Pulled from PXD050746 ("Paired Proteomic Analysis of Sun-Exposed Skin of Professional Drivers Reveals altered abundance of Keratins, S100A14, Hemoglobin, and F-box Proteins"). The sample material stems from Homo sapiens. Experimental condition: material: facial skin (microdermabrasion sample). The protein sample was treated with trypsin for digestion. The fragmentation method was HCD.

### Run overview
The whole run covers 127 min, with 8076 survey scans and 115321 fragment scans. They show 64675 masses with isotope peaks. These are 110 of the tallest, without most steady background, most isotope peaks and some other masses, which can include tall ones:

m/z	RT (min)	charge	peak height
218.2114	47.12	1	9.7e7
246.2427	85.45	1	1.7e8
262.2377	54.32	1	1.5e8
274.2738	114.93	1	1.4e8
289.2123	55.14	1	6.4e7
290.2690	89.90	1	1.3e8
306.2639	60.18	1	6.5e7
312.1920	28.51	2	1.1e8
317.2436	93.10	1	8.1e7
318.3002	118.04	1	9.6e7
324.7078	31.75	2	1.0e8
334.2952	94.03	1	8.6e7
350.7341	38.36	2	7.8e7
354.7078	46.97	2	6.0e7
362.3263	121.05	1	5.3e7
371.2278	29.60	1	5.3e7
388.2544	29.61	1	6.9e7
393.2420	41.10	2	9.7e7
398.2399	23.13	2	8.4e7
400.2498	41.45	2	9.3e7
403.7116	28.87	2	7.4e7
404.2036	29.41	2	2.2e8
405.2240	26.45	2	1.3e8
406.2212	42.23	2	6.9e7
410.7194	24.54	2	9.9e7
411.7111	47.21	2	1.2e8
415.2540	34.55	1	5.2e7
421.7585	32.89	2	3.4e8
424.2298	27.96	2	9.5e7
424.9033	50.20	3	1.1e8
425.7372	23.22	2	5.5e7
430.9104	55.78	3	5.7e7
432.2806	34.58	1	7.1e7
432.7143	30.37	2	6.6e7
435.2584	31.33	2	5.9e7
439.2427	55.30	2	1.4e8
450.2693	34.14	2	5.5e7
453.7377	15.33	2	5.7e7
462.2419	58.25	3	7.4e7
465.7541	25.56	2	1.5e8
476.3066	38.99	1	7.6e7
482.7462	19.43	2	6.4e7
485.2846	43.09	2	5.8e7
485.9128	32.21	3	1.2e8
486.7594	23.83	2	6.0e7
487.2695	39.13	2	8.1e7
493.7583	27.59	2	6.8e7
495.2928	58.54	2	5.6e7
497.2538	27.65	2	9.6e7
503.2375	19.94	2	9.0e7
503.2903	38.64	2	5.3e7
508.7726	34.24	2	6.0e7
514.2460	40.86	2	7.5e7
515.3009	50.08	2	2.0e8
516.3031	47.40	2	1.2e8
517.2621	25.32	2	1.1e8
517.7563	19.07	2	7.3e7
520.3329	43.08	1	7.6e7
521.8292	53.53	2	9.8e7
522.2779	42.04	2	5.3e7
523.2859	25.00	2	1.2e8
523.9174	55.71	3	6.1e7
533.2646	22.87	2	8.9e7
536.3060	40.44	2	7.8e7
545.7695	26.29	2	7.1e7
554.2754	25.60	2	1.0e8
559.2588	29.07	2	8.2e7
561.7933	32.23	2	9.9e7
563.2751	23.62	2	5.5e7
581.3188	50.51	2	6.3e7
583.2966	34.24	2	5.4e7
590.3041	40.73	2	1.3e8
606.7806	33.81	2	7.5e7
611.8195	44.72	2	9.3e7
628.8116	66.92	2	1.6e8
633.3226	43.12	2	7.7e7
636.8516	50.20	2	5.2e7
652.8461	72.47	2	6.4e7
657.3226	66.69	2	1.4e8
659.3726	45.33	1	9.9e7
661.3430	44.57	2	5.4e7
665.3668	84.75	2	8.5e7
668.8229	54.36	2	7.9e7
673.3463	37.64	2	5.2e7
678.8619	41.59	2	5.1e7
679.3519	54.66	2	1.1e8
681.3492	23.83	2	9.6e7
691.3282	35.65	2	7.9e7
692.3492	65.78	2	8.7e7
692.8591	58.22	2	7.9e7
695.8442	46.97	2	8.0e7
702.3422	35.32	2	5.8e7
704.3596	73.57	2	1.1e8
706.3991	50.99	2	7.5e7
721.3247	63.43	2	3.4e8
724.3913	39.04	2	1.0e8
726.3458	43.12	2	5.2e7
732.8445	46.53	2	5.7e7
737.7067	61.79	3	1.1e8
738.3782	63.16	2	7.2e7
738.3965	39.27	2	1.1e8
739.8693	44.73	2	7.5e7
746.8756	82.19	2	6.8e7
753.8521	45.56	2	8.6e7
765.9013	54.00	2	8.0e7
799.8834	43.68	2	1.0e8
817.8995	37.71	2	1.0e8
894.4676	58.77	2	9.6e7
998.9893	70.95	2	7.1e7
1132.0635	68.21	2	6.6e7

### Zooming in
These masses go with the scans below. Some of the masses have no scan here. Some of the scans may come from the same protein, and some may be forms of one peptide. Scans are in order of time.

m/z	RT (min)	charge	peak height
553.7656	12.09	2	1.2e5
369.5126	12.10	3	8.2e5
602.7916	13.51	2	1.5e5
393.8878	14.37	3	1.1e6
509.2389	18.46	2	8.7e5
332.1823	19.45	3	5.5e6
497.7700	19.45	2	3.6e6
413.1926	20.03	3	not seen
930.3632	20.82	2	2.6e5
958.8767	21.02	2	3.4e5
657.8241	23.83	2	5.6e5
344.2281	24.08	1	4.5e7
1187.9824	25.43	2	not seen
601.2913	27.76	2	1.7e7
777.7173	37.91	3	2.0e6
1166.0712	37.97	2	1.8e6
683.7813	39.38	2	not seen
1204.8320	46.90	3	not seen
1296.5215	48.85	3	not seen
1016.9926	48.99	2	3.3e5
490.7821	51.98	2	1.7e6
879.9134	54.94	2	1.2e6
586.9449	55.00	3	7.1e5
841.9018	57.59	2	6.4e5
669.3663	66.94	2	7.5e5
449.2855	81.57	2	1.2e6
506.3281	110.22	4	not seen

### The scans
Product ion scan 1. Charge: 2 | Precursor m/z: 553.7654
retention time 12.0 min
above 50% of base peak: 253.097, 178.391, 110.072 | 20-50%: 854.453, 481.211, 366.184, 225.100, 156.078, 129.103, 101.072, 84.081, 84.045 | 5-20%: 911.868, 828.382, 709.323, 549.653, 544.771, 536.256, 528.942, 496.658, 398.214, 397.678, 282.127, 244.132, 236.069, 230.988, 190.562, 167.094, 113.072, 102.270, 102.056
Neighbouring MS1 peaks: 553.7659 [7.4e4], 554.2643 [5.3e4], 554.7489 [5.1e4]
Best hit: DHLDIDHNK
Confidence in the match: 95%
Source protein: Filaggrin (FLG, P20930)
Peak labels: 110.07 is imm(H); 253.10 is b2; 225.10 is a2; 481.21 is b4; 366.18 is b3; 84.08 is imm(K-NH3); 129.10 is y1-H2O; 854.45 is y7; 709.32 is b6; 544.77 is p-H2O++; 244.13 is y2-NH3; 398.21 is y3; 828.38 is b7-H2O

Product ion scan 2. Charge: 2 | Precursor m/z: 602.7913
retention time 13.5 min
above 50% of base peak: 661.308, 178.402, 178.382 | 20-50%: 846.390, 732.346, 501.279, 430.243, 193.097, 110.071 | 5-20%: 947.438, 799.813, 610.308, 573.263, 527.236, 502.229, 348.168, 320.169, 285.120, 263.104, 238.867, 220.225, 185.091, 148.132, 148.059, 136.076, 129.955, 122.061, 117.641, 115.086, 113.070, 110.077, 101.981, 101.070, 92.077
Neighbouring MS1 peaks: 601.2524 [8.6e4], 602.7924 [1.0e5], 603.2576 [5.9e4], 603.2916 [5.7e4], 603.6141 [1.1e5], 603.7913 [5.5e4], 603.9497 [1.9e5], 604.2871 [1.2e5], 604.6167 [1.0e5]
Best hit: VGTTNAC(cam)APSAR
Confidence in the match: 99%
Source protein: Keratin, type II cuticular Hb6 (KRT86, O43790) (or a close relative)
Peak labels: 661.31 is y6; 846.39 is y8; 732.35 is y7; 430.24 is y4; 501.28 is y5; 947.44 is y9

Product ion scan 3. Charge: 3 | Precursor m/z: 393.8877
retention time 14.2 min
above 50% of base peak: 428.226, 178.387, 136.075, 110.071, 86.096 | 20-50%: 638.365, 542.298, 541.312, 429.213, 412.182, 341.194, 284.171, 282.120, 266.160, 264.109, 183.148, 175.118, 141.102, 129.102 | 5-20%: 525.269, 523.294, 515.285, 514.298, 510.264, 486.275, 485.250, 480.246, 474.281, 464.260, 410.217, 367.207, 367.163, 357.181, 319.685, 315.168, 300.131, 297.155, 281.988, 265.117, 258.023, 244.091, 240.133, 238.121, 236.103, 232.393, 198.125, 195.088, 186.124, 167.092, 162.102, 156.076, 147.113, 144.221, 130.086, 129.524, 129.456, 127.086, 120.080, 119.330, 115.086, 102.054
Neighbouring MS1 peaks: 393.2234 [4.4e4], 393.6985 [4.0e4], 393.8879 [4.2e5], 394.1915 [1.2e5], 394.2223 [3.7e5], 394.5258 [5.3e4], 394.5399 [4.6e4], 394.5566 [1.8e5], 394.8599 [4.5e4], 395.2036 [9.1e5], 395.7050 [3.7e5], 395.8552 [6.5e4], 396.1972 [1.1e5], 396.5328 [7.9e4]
Best hit: (cam)-KENLPISGHK
Confidence in the match: 85%
Source protein: Filaggrin (FLG, P20930)
Peak labels: 428.23 is y4; 86.10 is imm(L/I); 110.07 is imm(H); 542.30 is b4; 282.12 is internal SGH; 541.31 is y5; 429.21 is b3; 638.37 is y6; 412.18 is b3-NH3; 341.19 is y3; 266.16 is y2-H2O; 284.17 is y2; 264.11 is internal SGH-H2O; 129.10 is y1-H2O; 315.17 is b2; 410.22 is y4-H2O; 525.27 is b4-NH3; 514.30 is a4; 147.11 is y1; 186.12 is b1; 319.69 is y6++; 195.09 is internal GH; 102.05 is imm(E); 523.29 is y5-H2O; 357.18 is internal ENL; 244.09 is internal EN; 167.09 is internal GH-CO; 297.16 is b2-H2O; 130.09 is y1-NH3

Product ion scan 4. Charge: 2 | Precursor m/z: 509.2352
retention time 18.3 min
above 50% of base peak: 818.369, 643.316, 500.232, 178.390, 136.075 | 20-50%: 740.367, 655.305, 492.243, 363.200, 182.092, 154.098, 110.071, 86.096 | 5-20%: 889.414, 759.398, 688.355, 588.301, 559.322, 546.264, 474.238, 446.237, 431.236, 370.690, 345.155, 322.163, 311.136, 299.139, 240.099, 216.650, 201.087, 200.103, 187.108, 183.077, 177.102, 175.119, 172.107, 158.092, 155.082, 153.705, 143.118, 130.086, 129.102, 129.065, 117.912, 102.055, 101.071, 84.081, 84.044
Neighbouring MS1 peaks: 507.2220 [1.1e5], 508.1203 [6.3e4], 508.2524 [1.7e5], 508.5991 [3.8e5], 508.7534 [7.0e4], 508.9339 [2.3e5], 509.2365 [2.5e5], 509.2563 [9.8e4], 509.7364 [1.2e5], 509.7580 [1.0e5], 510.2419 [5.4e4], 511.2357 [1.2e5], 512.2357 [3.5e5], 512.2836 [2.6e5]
Best hit: QAYYESTR
Confidence in the match: 99%
Source protein: Filaggrin (FLG, P20930)
Peak labels: 136.08 is imm(Y); 818.37 is y6; 500.23 is p-H2O++; 655.31 is y5; 492.24 is y4; 363.20 is y3; 182.09 is b2-H2O; 175.12 is y1; 84.04 is imm(E-H2O); 172.11 is a2; 200.10 is b2; 101.07 is a1; 889.41 is y7; 183.08 is b2-NH3; 102.06 is imm(E); 158.09 is y1-NH3; 345.16 is b3-H2O

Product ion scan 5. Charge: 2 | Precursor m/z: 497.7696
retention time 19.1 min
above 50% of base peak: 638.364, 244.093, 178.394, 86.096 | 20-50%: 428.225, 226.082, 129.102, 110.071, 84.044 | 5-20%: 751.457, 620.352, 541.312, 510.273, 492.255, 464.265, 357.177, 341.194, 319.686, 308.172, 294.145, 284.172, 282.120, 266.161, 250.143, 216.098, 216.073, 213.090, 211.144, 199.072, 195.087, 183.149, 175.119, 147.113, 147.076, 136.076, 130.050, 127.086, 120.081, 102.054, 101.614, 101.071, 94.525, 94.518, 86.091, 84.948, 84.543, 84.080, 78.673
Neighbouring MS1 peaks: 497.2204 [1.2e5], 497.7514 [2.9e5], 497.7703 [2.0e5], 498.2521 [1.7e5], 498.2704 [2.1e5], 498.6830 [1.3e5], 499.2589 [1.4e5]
Against scan 3, the neutral mass is about 185.12 Da lighter. The peaks in common include that scan's y1, y2, y3, y4, y5, y6 and y6++. Shifted by that mass: scan 3's b3 to 244.09 (b2 here), b4 to 357.18 (b3 here).
Best hit: ENLPISGHK
Confidence in the match: 99%
Source protein: Filaggrin (FLG, P20930)
Peak labels: 638.36 is y6; 86.10 is imm(L/I); 244.09 is b2; 226.08 is b2-H2O; 110.07 is imm(H); 428.23 is y4; 84.04 is imm(E-H2O); 129.10 is y1-H2O; 102.05 is a1; 319.69 is y6++; 284.17 is y2; 620.35 is y6-H2O; 84.08 is imm(K-NH3); 183.15 is internal LP-CO; 492.26 is internal PISGH; 147.11 is y1; 357.18 is b3; 282.12 is internal SGH; 195.09 is internal GH; 216.10 is a2; 266.16 is y2-H2O; 541.31 is y5; 341.19 is y3; 211.14 is internal LP

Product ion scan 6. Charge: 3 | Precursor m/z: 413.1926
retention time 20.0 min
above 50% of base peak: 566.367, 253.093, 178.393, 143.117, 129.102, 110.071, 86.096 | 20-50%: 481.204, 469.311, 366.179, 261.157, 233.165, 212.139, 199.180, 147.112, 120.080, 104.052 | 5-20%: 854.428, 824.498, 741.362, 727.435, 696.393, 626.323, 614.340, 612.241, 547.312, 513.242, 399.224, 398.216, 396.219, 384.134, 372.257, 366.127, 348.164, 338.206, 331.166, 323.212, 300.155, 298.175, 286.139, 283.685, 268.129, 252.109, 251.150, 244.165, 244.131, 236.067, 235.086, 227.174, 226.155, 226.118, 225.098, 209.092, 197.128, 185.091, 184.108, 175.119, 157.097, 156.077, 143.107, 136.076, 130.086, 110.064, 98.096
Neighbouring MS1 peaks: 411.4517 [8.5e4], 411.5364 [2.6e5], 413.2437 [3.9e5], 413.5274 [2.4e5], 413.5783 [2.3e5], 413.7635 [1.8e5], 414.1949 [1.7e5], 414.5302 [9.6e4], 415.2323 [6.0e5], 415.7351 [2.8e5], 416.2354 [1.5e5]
Relative to scan 1, this peptide measures about 131.04 Da heavier. The peaks in common include scan 1's y3. Moved by the same mass: scan 1's b2 to 384.13 (b3 here), b4 to 612.24 (b5 here).
Best hit: MDHLDIDHNK
Confidence in the match: 98%
Source protein: Filaggrin (FLG, P20930)
Peak labels: 129.10 is y1-H2O; 110.07 is imm(H); 86.10 is imm(L/I); 366.18 is internal DHL; 104.05 is imm(M); 261.16 is y2; 481.20 is internal DHLD; 147.11 is y1; 384.13 is b3; 612.24 is b5; 854.43 is y7; 366.13 is b3-H2O; 130.09 is y1-NH3; 398.22 is y3; 244.13 is y2-NH3; 513.24 is y4; 741.36 is y6; 626.32 is y5

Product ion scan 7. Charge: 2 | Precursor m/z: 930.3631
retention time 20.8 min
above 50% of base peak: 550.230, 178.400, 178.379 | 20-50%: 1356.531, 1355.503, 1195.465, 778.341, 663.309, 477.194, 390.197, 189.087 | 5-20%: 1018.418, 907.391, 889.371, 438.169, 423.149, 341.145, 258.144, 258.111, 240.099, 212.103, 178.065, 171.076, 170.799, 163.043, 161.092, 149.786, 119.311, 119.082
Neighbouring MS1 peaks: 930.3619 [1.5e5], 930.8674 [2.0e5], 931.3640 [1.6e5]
Best hit: TSSTQC(cam)C(cam)QEDLC(cam)NEK
Confidence in the match: 99%
Source protein: Lymphocyte antigen 6D (LY6D, Q14210)
Peak labels: 550.23 is y4; 663.31 is y5; 390.20 is y3; 189.09 is b2; 778.34 is y6; 1355.50 is y10; 1195.47 is y9; 907.39 is y7; 1018.42 is y8-NH3; 889.37 is y7-H2O; 258.14 is y2-H2O; 171.08 is b2-H2O; 161.09 is a2; 258.11 is b3-H2O

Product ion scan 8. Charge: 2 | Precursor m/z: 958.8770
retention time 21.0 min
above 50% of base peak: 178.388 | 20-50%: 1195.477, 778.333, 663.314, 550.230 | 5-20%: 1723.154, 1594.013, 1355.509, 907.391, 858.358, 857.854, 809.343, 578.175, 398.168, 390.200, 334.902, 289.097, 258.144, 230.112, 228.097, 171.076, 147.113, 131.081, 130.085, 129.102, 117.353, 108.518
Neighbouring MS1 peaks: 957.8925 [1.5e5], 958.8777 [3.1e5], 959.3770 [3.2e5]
Against scan 7, this peptide measures about 57.03 Da heavier. Shared peaks include scan 7's y3, y4, y5, y7, y9 and y10.
Best hit: GTSSTQC(cam)C(cam)QEDLC(cam)NEK
Confidence in the match: 99%
Source protein: Lymphocyte antigen 6D (LY6D, Q14210)
Peak labels: 550.23 is y4; 663.31 is y5; 1195.48 is y9; 390.20 is y3; 1355.51 is y10; 907.39 is y7; 289.10 is internal QC(cam); 228.10 is b3-H2O; 258.14 is y2-H2O; 129.10 is y1-H2O; 131.08 is a2; 578.18 is internal C(cam)C(cam)QE; 147.11 is y1; 130.09 is y1-NH3

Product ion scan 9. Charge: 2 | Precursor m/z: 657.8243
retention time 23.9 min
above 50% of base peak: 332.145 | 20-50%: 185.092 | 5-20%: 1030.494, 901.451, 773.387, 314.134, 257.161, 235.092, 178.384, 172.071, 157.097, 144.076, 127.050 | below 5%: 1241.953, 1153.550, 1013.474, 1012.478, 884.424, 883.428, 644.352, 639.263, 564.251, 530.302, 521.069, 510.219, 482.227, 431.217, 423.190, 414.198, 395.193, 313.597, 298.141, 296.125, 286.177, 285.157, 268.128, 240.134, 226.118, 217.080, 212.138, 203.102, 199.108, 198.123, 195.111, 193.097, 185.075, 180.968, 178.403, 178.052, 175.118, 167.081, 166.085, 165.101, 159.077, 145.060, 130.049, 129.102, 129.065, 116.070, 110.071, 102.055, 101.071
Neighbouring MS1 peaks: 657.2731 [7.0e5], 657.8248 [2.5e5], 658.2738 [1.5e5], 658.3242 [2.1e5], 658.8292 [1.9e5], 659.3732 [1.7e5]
Best hit: (cam)-NLEQENQNLR
Confidence in the match: 90%
Source protein: Protein POF1B (POF1B, Q8WVV4)
Peak labels: 1030.49 is y8; 257.16 is a2; 901.45 is y7; 144.08 is a1; 172.07 is b1; 773.39 is y6; 644.35 is y5; 884.42 is y7-NH3; 1013.47 is y8-NH3; 285.16 is b2; 1012.48 is y8-H2O; 530.30 is y4; 268.13 is b2-NH3; 175.12 is y1; 883.43 is y7-H2O; 101.07 is imm(Q); 414.20 is b3; 102.06 is imm(E)

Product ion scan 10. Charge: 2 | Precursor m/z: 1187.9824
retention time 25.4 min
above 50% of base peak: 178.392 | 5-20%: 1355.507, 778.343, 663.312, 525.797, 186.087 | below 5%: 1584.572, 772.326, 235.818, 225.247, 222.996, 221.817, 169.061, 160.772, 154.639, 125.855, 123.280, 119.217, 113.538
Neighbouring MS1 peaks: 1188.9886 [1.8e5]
Compared with scan 7, this peptide measures about 515.24 Da heavier. Recurring here: scan 7's y5, y6 and y10.
Best hit: GQVSSGTSSTQC(cam)C(cam)QEDLC(cam)NEK
Confidence in the match: 60%
Source protein: Lymphocyte antigen 6D (LY6D, Q14210), if the peptide is right
Peak labels: 186.09 is b2; 1355.51 is y10; 778.34 is y6; 663.31 is y5; 169.06 is b2-NH3

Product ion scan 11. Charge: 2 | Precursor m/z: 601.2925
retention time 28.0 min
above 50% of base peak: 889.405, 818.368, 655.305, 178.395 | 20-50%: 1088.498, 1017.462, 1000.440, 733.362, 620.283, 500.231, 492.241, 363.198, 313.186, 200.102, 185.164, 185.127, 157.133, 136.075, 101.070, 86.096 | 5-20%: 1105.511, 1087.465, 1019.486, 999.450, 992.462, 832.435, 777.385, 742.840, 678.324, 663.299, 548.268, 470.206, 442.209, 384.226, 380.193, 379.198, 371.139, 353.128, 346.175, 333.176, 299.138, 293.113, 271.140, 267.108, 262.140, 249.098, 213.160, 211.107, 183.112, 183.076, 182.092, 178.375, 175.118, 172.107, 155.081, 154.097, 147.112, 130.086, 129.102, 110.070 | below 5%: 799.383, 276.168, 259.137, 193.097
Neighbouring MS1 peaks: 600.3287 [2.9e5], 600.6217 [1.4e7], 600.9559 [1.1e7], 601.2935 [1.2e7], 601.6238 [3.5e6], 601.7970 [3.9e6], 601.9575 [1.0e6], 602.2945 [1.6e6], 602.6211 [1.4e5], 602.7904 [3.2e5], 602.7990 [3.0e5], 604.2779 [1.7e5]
Compared with scan 4, the neutral mass is about 184.11 Da heavier. Shared peaks include that scan's y1, y3, y4, y5, y6 and y7. Shifted by that mass: that scan's b2 to 384.23 (b4 here).
Best hit: LAQAYYESTR
Confidence in the match: 90%
Source protein: Filaggrin (FLG, P20930)
Peak labels: 889.41 is y7; 818.37 is y6; 655.31 is y5; 86.10 is imm(L/I); 136.08 is imm(Y); 492.24 is y4; 101.07 is imm(Q); 1017.46 is y8; 157.13 is a2; 500.23 is y8-H2O++; 363.20 is y3; 200.10 is internal AQ; 1000.44 is y8-NH3; 313.19 is b3; 1088.50 is y9; 185.13 is b2; 175.12 is y1; 271.14 is internal AQA; 172.11 is internal AQ-CO; 293.11 is internal YE; 384.23 is b4; 346.18 is y3-NH3; 999.45 is y8-H2O; 259.14 is y2-NH3; 276.17 is y2

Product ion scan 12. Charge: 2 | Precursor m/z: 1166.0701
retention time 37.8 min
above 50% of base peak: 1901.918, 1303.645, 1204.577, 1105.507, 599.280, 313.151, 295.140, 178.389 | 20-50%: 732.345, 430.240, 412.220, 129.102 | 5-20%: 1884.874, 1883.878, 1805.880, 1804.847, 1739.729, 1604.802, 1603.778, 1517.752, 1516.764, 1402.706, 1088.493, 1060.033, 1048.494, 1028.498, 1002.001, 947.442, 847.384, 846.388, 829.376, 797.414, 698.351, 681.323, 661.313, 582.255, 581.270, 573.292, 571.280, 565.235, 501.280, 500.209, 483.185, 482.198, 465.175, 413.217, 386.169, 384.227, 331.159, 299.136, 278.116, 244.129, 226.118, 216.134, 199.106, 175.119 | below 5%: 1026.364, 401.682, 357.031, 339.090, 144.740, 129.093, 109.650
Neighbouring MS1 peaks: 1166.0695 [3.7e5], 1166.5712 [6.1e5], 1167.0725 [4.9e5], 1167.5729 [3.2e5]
Compared with scan 2, the neutral mass is about 1126.56 Da heavier. Shared peaks include that scan's y4, y5, y6, y7, y8 and y9.
Best hit: (cam)-VSSVPSNSNVVVGTTNAC(cam)APSAR
Confidence in the match: 75%
Source protein: Keratin, type II cuticular Hb6 (KRT86, O43790) (or a close relative), if the peptide is right
Peak labels: 1105.51 is y11; 313.15 is b3-H2O; 1204.58 is y12; 1303.65 is y13; 1901.92 is b19; 599.28 is internal PSNSNV; 129.10 is a1; 430.24 is y4; 412.22 is b4-H2O; 732.35 is y7; 244.13 is b2; 386.17 is internal PSNS; 1402.71 is y14; 500.21 is internal PSNSN; 226.12 is b2-H2O; 1884.87 is b19-NH3; 501.28 is y5; 1516.76 is y15; 661.31 is y6; 1048.49 is y10; 947.44 is y9; 1603.78 is y16; 1028.50 is b10; 846.39 is y8; 413.22 is y4-NH3; 299.14 is internal PSN; 1088.49 is y11-NH3; 1804.85 is y18; 175.12 is y1; 216.13 is a2; 1883.88 is b19-H2O; 331.16 is b3; 829.38 is y8-NH3

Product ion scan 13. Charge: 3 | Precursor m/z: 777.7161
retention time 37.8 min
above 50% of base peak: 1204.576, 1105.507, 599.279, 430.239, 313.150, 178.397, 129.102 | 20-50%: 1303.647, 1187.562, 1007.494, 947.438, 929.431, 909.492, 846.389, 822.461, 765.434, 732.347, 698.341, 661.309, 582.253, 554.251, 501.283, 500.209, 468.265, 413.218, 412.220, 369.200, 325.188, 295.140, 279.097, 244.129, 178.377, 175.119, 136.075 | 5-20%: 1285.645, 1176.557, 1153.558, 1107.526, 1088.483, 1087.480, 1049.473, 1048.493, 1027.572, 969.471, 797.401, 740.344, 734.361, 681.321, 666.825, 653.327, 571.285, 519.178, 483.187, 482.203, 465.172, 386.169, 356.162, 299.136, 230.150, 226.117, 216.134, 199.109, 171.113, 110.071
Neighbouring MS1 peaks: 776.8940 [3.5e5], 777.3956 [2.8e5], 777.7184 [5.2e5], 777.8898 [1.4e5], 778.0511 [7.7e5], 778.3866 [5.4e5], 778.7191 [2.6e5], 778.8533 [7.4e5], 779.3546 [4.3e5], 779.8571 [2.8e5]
Against scan 2, this peptide measures about 1126.56 Da heavier. Recurring here: scan 2's y4, y5, y6, y7, y8 and y9.
Best hit: (cam)-VSSVPSNSNVVVGTTNAC(cam)APSAR
Confidence in the match: 70%
Source protein: Keratin, type II cuticular Hb6 (KRT86, O43790) (or a close relative), if the peptide is right
Peak labels: 1105.51 is y11; 129.10 is a1; 313.15 is b3-H2O; 1204.58 is y12; 430.24 is y4; 599.28 is internal PSNSNV; 412.22 is b4-H2O; 500.21 is internal PSNSN; 661.31 is y6; 1303.65 is y13; 846.39 is y8; 732.35 is y7; 413.22 is y4-NH3; 244.13 is b2; 947.44 is y9; 175.12 is y1; 501.28 is y5; 929.43 is b9; 1187.56 is y12-NH3; 1088.48 is y11-NH3; 226.12 is b2-H2O; 216.13 is a2; 1048.49 is y10; 386.17 is internal PSNS; 299.14 is internal PSN; 1285.65 is y13-H2O

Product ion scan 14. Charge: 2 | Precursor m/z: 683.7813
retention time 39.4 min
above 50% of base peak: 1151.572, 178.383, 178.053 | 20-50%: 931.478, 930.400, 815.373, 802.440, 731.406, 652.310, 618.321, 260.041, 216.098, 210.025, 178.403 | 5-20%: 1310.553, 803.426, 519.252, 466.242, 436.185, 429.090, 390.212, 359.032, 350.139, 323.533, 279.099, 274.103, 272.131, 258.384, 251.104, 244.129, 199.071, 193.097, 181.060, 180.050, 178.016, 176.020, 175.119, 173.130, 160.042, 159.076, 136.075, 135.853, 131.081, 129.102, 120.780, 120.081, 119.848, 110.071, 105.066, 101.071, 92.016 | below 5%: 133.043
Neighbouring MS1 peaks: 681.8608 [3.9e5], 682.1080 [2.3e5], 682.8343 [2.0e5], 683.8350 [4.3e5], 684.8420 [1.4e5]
Best hit: SADYDYGESGFR
Confidence in the match: 99%
Source protein: Filaggrin (FLG, P20930)
Peak labels: 815.37 is y7; 930.40 is y8; 652.31 is y6; 274.10 is b3; 159.08 is b2; 131.08 is a2; 175.12 is y1; 136.08 is imm(Y); 466.24 is y4; 120.08 is imm(F)

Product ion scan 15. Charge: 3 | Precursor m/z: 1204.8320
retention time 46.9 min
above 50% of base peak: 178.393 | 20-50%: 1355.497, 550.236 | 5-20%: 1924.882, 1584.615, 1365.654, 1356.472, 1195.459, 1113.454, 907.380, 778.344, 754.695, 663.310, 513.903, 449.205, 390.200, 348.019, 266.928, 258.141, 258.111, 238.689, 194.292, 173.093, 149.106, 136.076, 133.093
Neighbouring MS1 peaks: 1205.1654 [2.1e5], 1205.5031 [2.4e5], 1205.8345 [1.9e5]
Compared with scan 8, the neutral mass is about 1695.73 Da heavier. The peaks in common include that scan's y3, y4, y5, y7, y9 and y10.
Best hit: AESC(cam)TPSYTLQGQVSSGTSSTQC(cam)C(cam)QEDLC(cam)NEK
Confidence in the match: 90%
Source protein: Lymphocyte antigen 6D (LY6D, Q14210)
Peak labels: 550.24 is y4; 1355.50 is y10; 1195.46 is y9; 907.38 is y7; 663.31 is y5; 1584.62 is y12; 778.34 is y6; 449.21 is internal TPSY; 390.20 is y3; 258.14 is y2-H2O; 173.09 is a2; 136.08 is imm(Y)

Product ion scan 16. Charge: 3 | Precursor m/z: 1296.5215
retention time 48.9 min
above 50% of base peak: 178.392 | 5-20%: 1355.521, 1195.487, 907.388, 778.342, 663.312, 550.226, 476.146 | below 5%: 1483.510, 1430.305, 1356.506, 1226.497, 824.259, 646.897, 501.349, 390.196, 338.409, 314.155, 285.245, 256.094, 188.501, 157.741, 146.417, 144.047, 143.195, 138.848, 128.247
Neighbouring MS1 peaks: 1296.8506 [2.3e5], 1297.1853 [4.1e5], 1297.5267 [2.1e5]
Against scan 15, the neutral mass is about 275.07 Da heavier. Recurring here: that scan's y3, y4, y5, y6, y7 and y10.
Best hit: DC(cam)AESC(cam)TPSYTLQGQVSSGTSSTQC(cam)C(cam)QEDLC(cam)NEK
Confidence in the match: 90%
Source protein: Lymphocyte antigen 6D (LY6D, Q14210)
Peak labels: 550.23 is y4; 663.31 is y5; 1355.52 is y10; 778.34 is y6; 907.39 is y7; 1195.49 is y9; 476.15 is b4; 824.26 is b7; 390.20 is y3

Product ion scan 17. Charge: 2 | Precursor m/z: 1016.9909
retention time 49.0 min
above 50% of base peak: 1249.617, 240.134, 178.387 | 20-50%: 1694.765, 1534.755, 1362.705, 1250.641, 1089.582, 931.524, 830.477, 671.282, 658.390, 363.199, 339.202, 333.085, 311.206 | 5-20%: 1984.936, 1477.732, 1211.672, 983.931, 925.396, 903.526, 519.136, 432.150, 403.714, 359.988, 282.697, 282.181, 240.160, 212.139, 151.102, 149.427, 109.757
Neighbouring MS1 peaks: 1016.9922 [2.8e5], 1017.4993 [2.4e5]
Best hit: (+26)-GGVVC(cam)GDLC(cam)ASTTAPVVSTR
Confidence in the match: 85%
Source protein: Keratin, type II cuticular Hb6 (KRT86, O43790) (or a close relative)
Peak labels: 240.13 is b3; 1249.62 is y12; 658.39 is y6; 339.20 is b4; 1089.58 is y11; 671.28 is b7; 333.09 is internal C(cam)GD; 1534.76 is y15; 931.52 is y9; 363.20 is y3; 1362.71 is y13; 830.48 is y8; 311.21 is a4; 1477.73 is y14; 212.14 is a3

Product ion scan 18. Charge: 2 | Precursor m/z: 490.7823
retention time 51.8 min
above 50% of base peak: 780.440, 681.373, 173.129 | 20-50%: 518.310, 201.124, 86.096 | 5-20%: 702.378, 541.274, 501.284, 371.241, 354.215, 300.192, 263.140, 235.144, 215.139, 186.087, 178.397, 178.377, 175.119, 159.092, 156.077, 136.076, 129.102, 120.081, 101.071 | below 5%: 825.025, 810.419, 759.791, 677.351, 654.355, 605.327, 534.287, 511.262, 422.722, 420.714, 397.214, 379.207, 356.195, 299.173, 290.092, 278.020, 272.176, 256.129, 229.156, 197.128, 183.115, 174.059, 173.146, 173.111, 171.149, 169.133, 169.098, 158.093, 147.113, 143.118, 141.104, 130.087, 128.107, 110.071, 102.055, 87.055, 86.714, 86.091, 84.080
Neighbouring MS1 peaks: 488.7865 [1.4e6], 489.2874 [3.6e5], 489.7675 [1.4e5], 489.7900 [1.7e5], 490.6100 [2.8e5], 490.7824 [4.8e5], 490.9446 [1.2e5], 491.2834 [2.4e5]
Best hit: TVVYFPVR
Confidence in the match: 99%
Source protein: Glutathione S-transferase P (GSTP1, P09211)
Peak labels: 173.13 is a2; 780.44 is y6; 681.37 is y5; 201.12 is b2; 518.31 is y4; 175.12 is y1; 354.22 is y3-NH3; 371.24 is y3; 235.14 is internal VY-CO; 263.14 is internal VY; 136.08 is imm(Y); 120.08 is imm(F); 300.19 is b3; 501.28 is y4-NH3; 169.13 is internal PV-CO; 197.13 is internal PV; 158.09 is y1-NH3; 183.12 is b2-H2O

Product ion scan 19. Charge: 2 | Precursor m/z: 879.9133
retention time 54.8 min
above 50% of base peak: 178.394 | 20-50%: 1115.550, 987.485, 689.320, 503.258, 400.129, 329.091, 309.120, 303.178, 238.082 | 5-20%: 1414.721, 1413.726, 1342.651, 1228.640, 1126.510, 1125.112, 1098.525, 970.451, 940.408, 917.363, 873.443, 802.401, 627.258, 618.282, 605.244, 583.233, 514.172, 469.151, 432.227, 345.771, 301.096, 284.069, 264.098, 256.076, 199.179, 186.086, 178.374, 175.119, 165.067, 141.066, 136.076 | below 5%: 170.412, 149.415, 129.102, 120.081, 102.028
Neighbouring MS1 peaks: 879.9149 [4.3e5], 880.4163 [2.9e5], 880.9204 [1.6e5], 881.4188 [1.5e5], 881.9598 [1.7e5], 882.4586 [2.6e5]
Best hit: KAYFGGEARC(cam)DAEAGR via the M+1 peak
Confidence in the match: 85%
Source protein: E3 ubiquitin-protein ligase MYCBP2 (MYCBP2, O75592)
Peak labels: 503.26 is y5; 303.18 is y3; 618.28 is y6; 175.12 is y1; 136.08 is imm(Y); 120.08 is imm(F)

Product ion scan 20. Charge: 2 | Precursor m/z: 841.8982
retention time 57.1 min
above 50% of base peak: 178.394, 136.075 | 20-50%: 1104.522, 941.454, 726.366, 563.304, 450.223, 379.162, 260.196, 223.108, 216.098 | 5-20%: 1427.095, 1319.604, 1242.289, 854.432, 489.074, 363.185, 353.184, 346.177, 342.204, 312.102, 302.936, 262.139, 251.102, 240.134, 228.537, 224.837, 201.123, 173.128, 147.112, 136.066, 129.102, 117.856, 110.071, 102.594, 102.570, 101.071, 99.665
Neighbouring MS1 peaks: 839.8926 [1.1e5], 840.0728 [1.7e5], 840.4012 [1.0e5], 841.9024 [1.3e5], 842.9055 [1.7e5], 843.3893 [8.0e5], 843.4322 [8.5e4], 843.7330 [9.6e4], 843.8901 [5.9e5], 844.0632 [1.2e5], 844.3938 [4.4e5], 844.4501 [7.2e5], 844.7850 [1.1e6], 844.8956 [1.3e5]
Best hit: ISYSQYSQYLSTDK
Confidence in the match: 99%
Source protein: Protein-glutamine gamma-glutamyltransferase 5 (TGM5, O43548)
Peak labels: 136.08 is imm(Y); 450.22 is y4; 1104.52 is y9; 941.45 is y8; 216.10 is internal SQ; 379.16 is internal YSQ; 563.30 is y5; 726.37 is y6; 223.11 is internal SY-CO; 1319.60 is y11; 201.12 is b2; 262.14 is y2; 854.43 is y7; 363.19 is y3; 147.11 is y1; 101.07 is imm(Q); 346.18 is b3-H2O; 173.13 is a2; 251.10 is internal SY; 129.10 is y1-H2O

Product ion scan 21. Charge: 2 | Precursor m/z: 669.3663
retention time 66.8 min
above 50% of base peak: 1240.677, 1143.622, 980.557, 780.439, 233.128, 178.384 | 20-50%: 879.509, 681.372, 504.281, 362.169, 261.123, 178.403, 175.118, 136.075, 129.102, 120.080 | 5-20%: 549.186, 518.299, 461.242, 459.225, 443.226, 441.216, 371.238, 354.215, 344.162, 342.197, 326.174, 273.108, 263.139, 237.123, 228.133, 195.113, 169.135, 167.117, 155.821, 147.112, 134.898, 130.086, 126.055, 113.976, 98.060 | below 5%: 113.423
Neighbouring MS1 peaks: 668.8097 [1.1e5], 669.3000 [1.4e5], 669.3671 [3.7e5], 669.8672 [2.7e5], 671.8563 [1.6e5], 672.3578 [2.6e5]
Relative to scan 18, this peptide measures about 357.17 Da heavier. Recurring here: scan 18's y1, y3, y5 and y6.
Best hit: PPYTVVYFPVR
Confidence in the match: 99%
Source protein: Glutathione S-transferase P (GSTP1, P09211)
Peak labels: 980.56 is y8; 1240.68 is y10; 780.44 is y6; 1143.62 is y9; 233.13 is internal PY-CO; 681.37 is y5; 136.08 is imm(Y); 879.51 is y7; 175.12 is y1; 120.08 is imm(F); 261.12 is internal PY; 362.17 is internal PYT; 354.22 is y3-NH3; 371.24 is y3; 344.16 is internal PYT-H2O; 461.24 is internal PYTV; 195.11 is b2; 167.12 is a2; 459.23 is b4; 441.22 is b4-H2O; 263.14 is internal VY

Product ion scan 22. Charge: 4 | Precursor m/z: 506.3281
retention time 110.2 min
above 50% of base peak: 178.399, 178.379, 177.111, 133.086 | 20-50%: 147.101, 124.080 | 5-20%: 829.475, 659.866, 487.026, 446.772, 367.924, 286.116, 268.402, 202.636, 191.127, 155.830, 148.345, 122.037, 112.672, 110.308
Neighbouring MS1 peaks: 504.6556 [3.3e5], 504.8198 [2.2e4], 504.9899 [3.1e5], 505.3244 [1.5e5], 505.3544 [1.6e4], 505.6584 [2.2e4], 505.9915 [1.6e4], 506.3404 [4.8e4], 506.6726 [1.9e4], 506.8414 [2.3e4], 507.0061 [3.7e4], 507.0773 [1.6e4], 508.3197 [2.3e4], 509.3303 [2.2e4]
Best hit: not identified

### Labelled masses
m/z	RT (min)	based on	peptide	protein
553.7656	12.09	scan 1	DHLDIDHNK	FLG
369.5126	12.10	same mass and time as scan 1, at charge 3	DHLDIDHNK	FLG
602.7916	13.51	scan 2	VGTTNAC(cam)APSAR	KRT86 (or a close relative)
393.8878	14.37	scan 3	(cam)-KENLPISGHK	FLG
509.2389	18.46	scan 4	QAYYESTR	FLG
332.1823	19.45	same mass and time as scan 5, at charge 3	ENLPISGHK	FLG
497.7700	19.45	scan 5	ENLPISGHK	FLG
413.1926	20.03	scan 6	MDHLDIDHNK	FLG
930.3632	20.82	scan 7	TSSTQC(cam)C(cam)QEDLC(cam)NEK	LY6D
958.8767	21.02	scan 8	GTSSTQC(cam)C(cam)QEDLC(cam)NEK	LY6D
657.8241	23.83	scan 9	(cam)-NLEQENQNLR	POF1B
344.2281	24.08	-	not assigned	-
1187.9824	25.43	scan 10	GQVSSGTSSTQC(cam)C(cam)QEDLC(cam)NEK (uncertain)	LY6D, if the peptide is right
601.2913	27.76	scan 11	LAQAYYESTR	FLG
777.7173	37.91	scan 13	(cam)-VSSVPSNSNVVVGTTNAC(cam)APSAR (uncertain)	KRT86 (or a close relative), if the peptide is right
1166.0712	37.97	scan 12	(cam)-VSSVPSNSNVVVGTTNAC(cam)APSAR (uncertain)	KRT86 (or a close relative), if the peptide is right
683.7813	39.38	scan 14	SADYDYGESGFR	FLG
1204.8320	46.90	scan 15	AESC(cam)TPSYTLQGQVSSGTSSTQC(cam)C(cam)QEDLC(cam)NEK	LY6D
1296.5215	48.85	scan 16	DC(cam)AESC(cam)TPSYTLQGQVSSGTSSTQC(cam)C(cam)QEDLC(cam)NEK	LY6D
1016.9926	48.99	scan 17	(+26)-GGVVC(cam)GDLC(cam)ASTTAPVVSTR	KRT86 (or a close relative)
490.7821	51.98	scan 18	TVVYFPVR	GSTP1
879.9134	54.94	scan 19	KAYFGGEARC(cam)DAEAGR via the M+1 peak	MYCBP2
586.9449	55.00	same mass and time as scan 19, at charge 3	KAYFGGEARC(cam)DAEAGR via the M+1 peak	MYCBP2
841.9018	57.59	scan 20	ISYSQYSQYLSTDK	TGM5
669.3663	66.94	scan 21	PPYTVVYFPVR	GSTP1
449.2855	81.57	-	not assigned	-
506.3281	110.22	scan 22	not assigned	-

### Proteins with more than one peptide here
- Scans 1, 3, 4, 5, 6, 11 and 14: 7 peptides of Filaggrin (FLG, P20930). These scans cover residues 58-67, 81-100 and 3981-3992 of its 4061 residues.
- Scans 2 and 17: 2 peptides of Keratin, type II cuticular Hb6 (KRT86, O43790). These scans cover residues 433-452 and 464-475 of its 486 residues. Scans 12 and 13 may belong here too.
- Scans 7, 8, 15 and 16: 4 peptides of Lymphocyte antigen 6D (LY6D, Q14210). These scans cover residues 62-95 of its 128 residues. Scan 10 may belong here too.
- Scans 18 and 21: 2 peptides of Glutathione S-transferase P (GSTP1, P09211). These scans cover residues 2-12 of its 210 residues.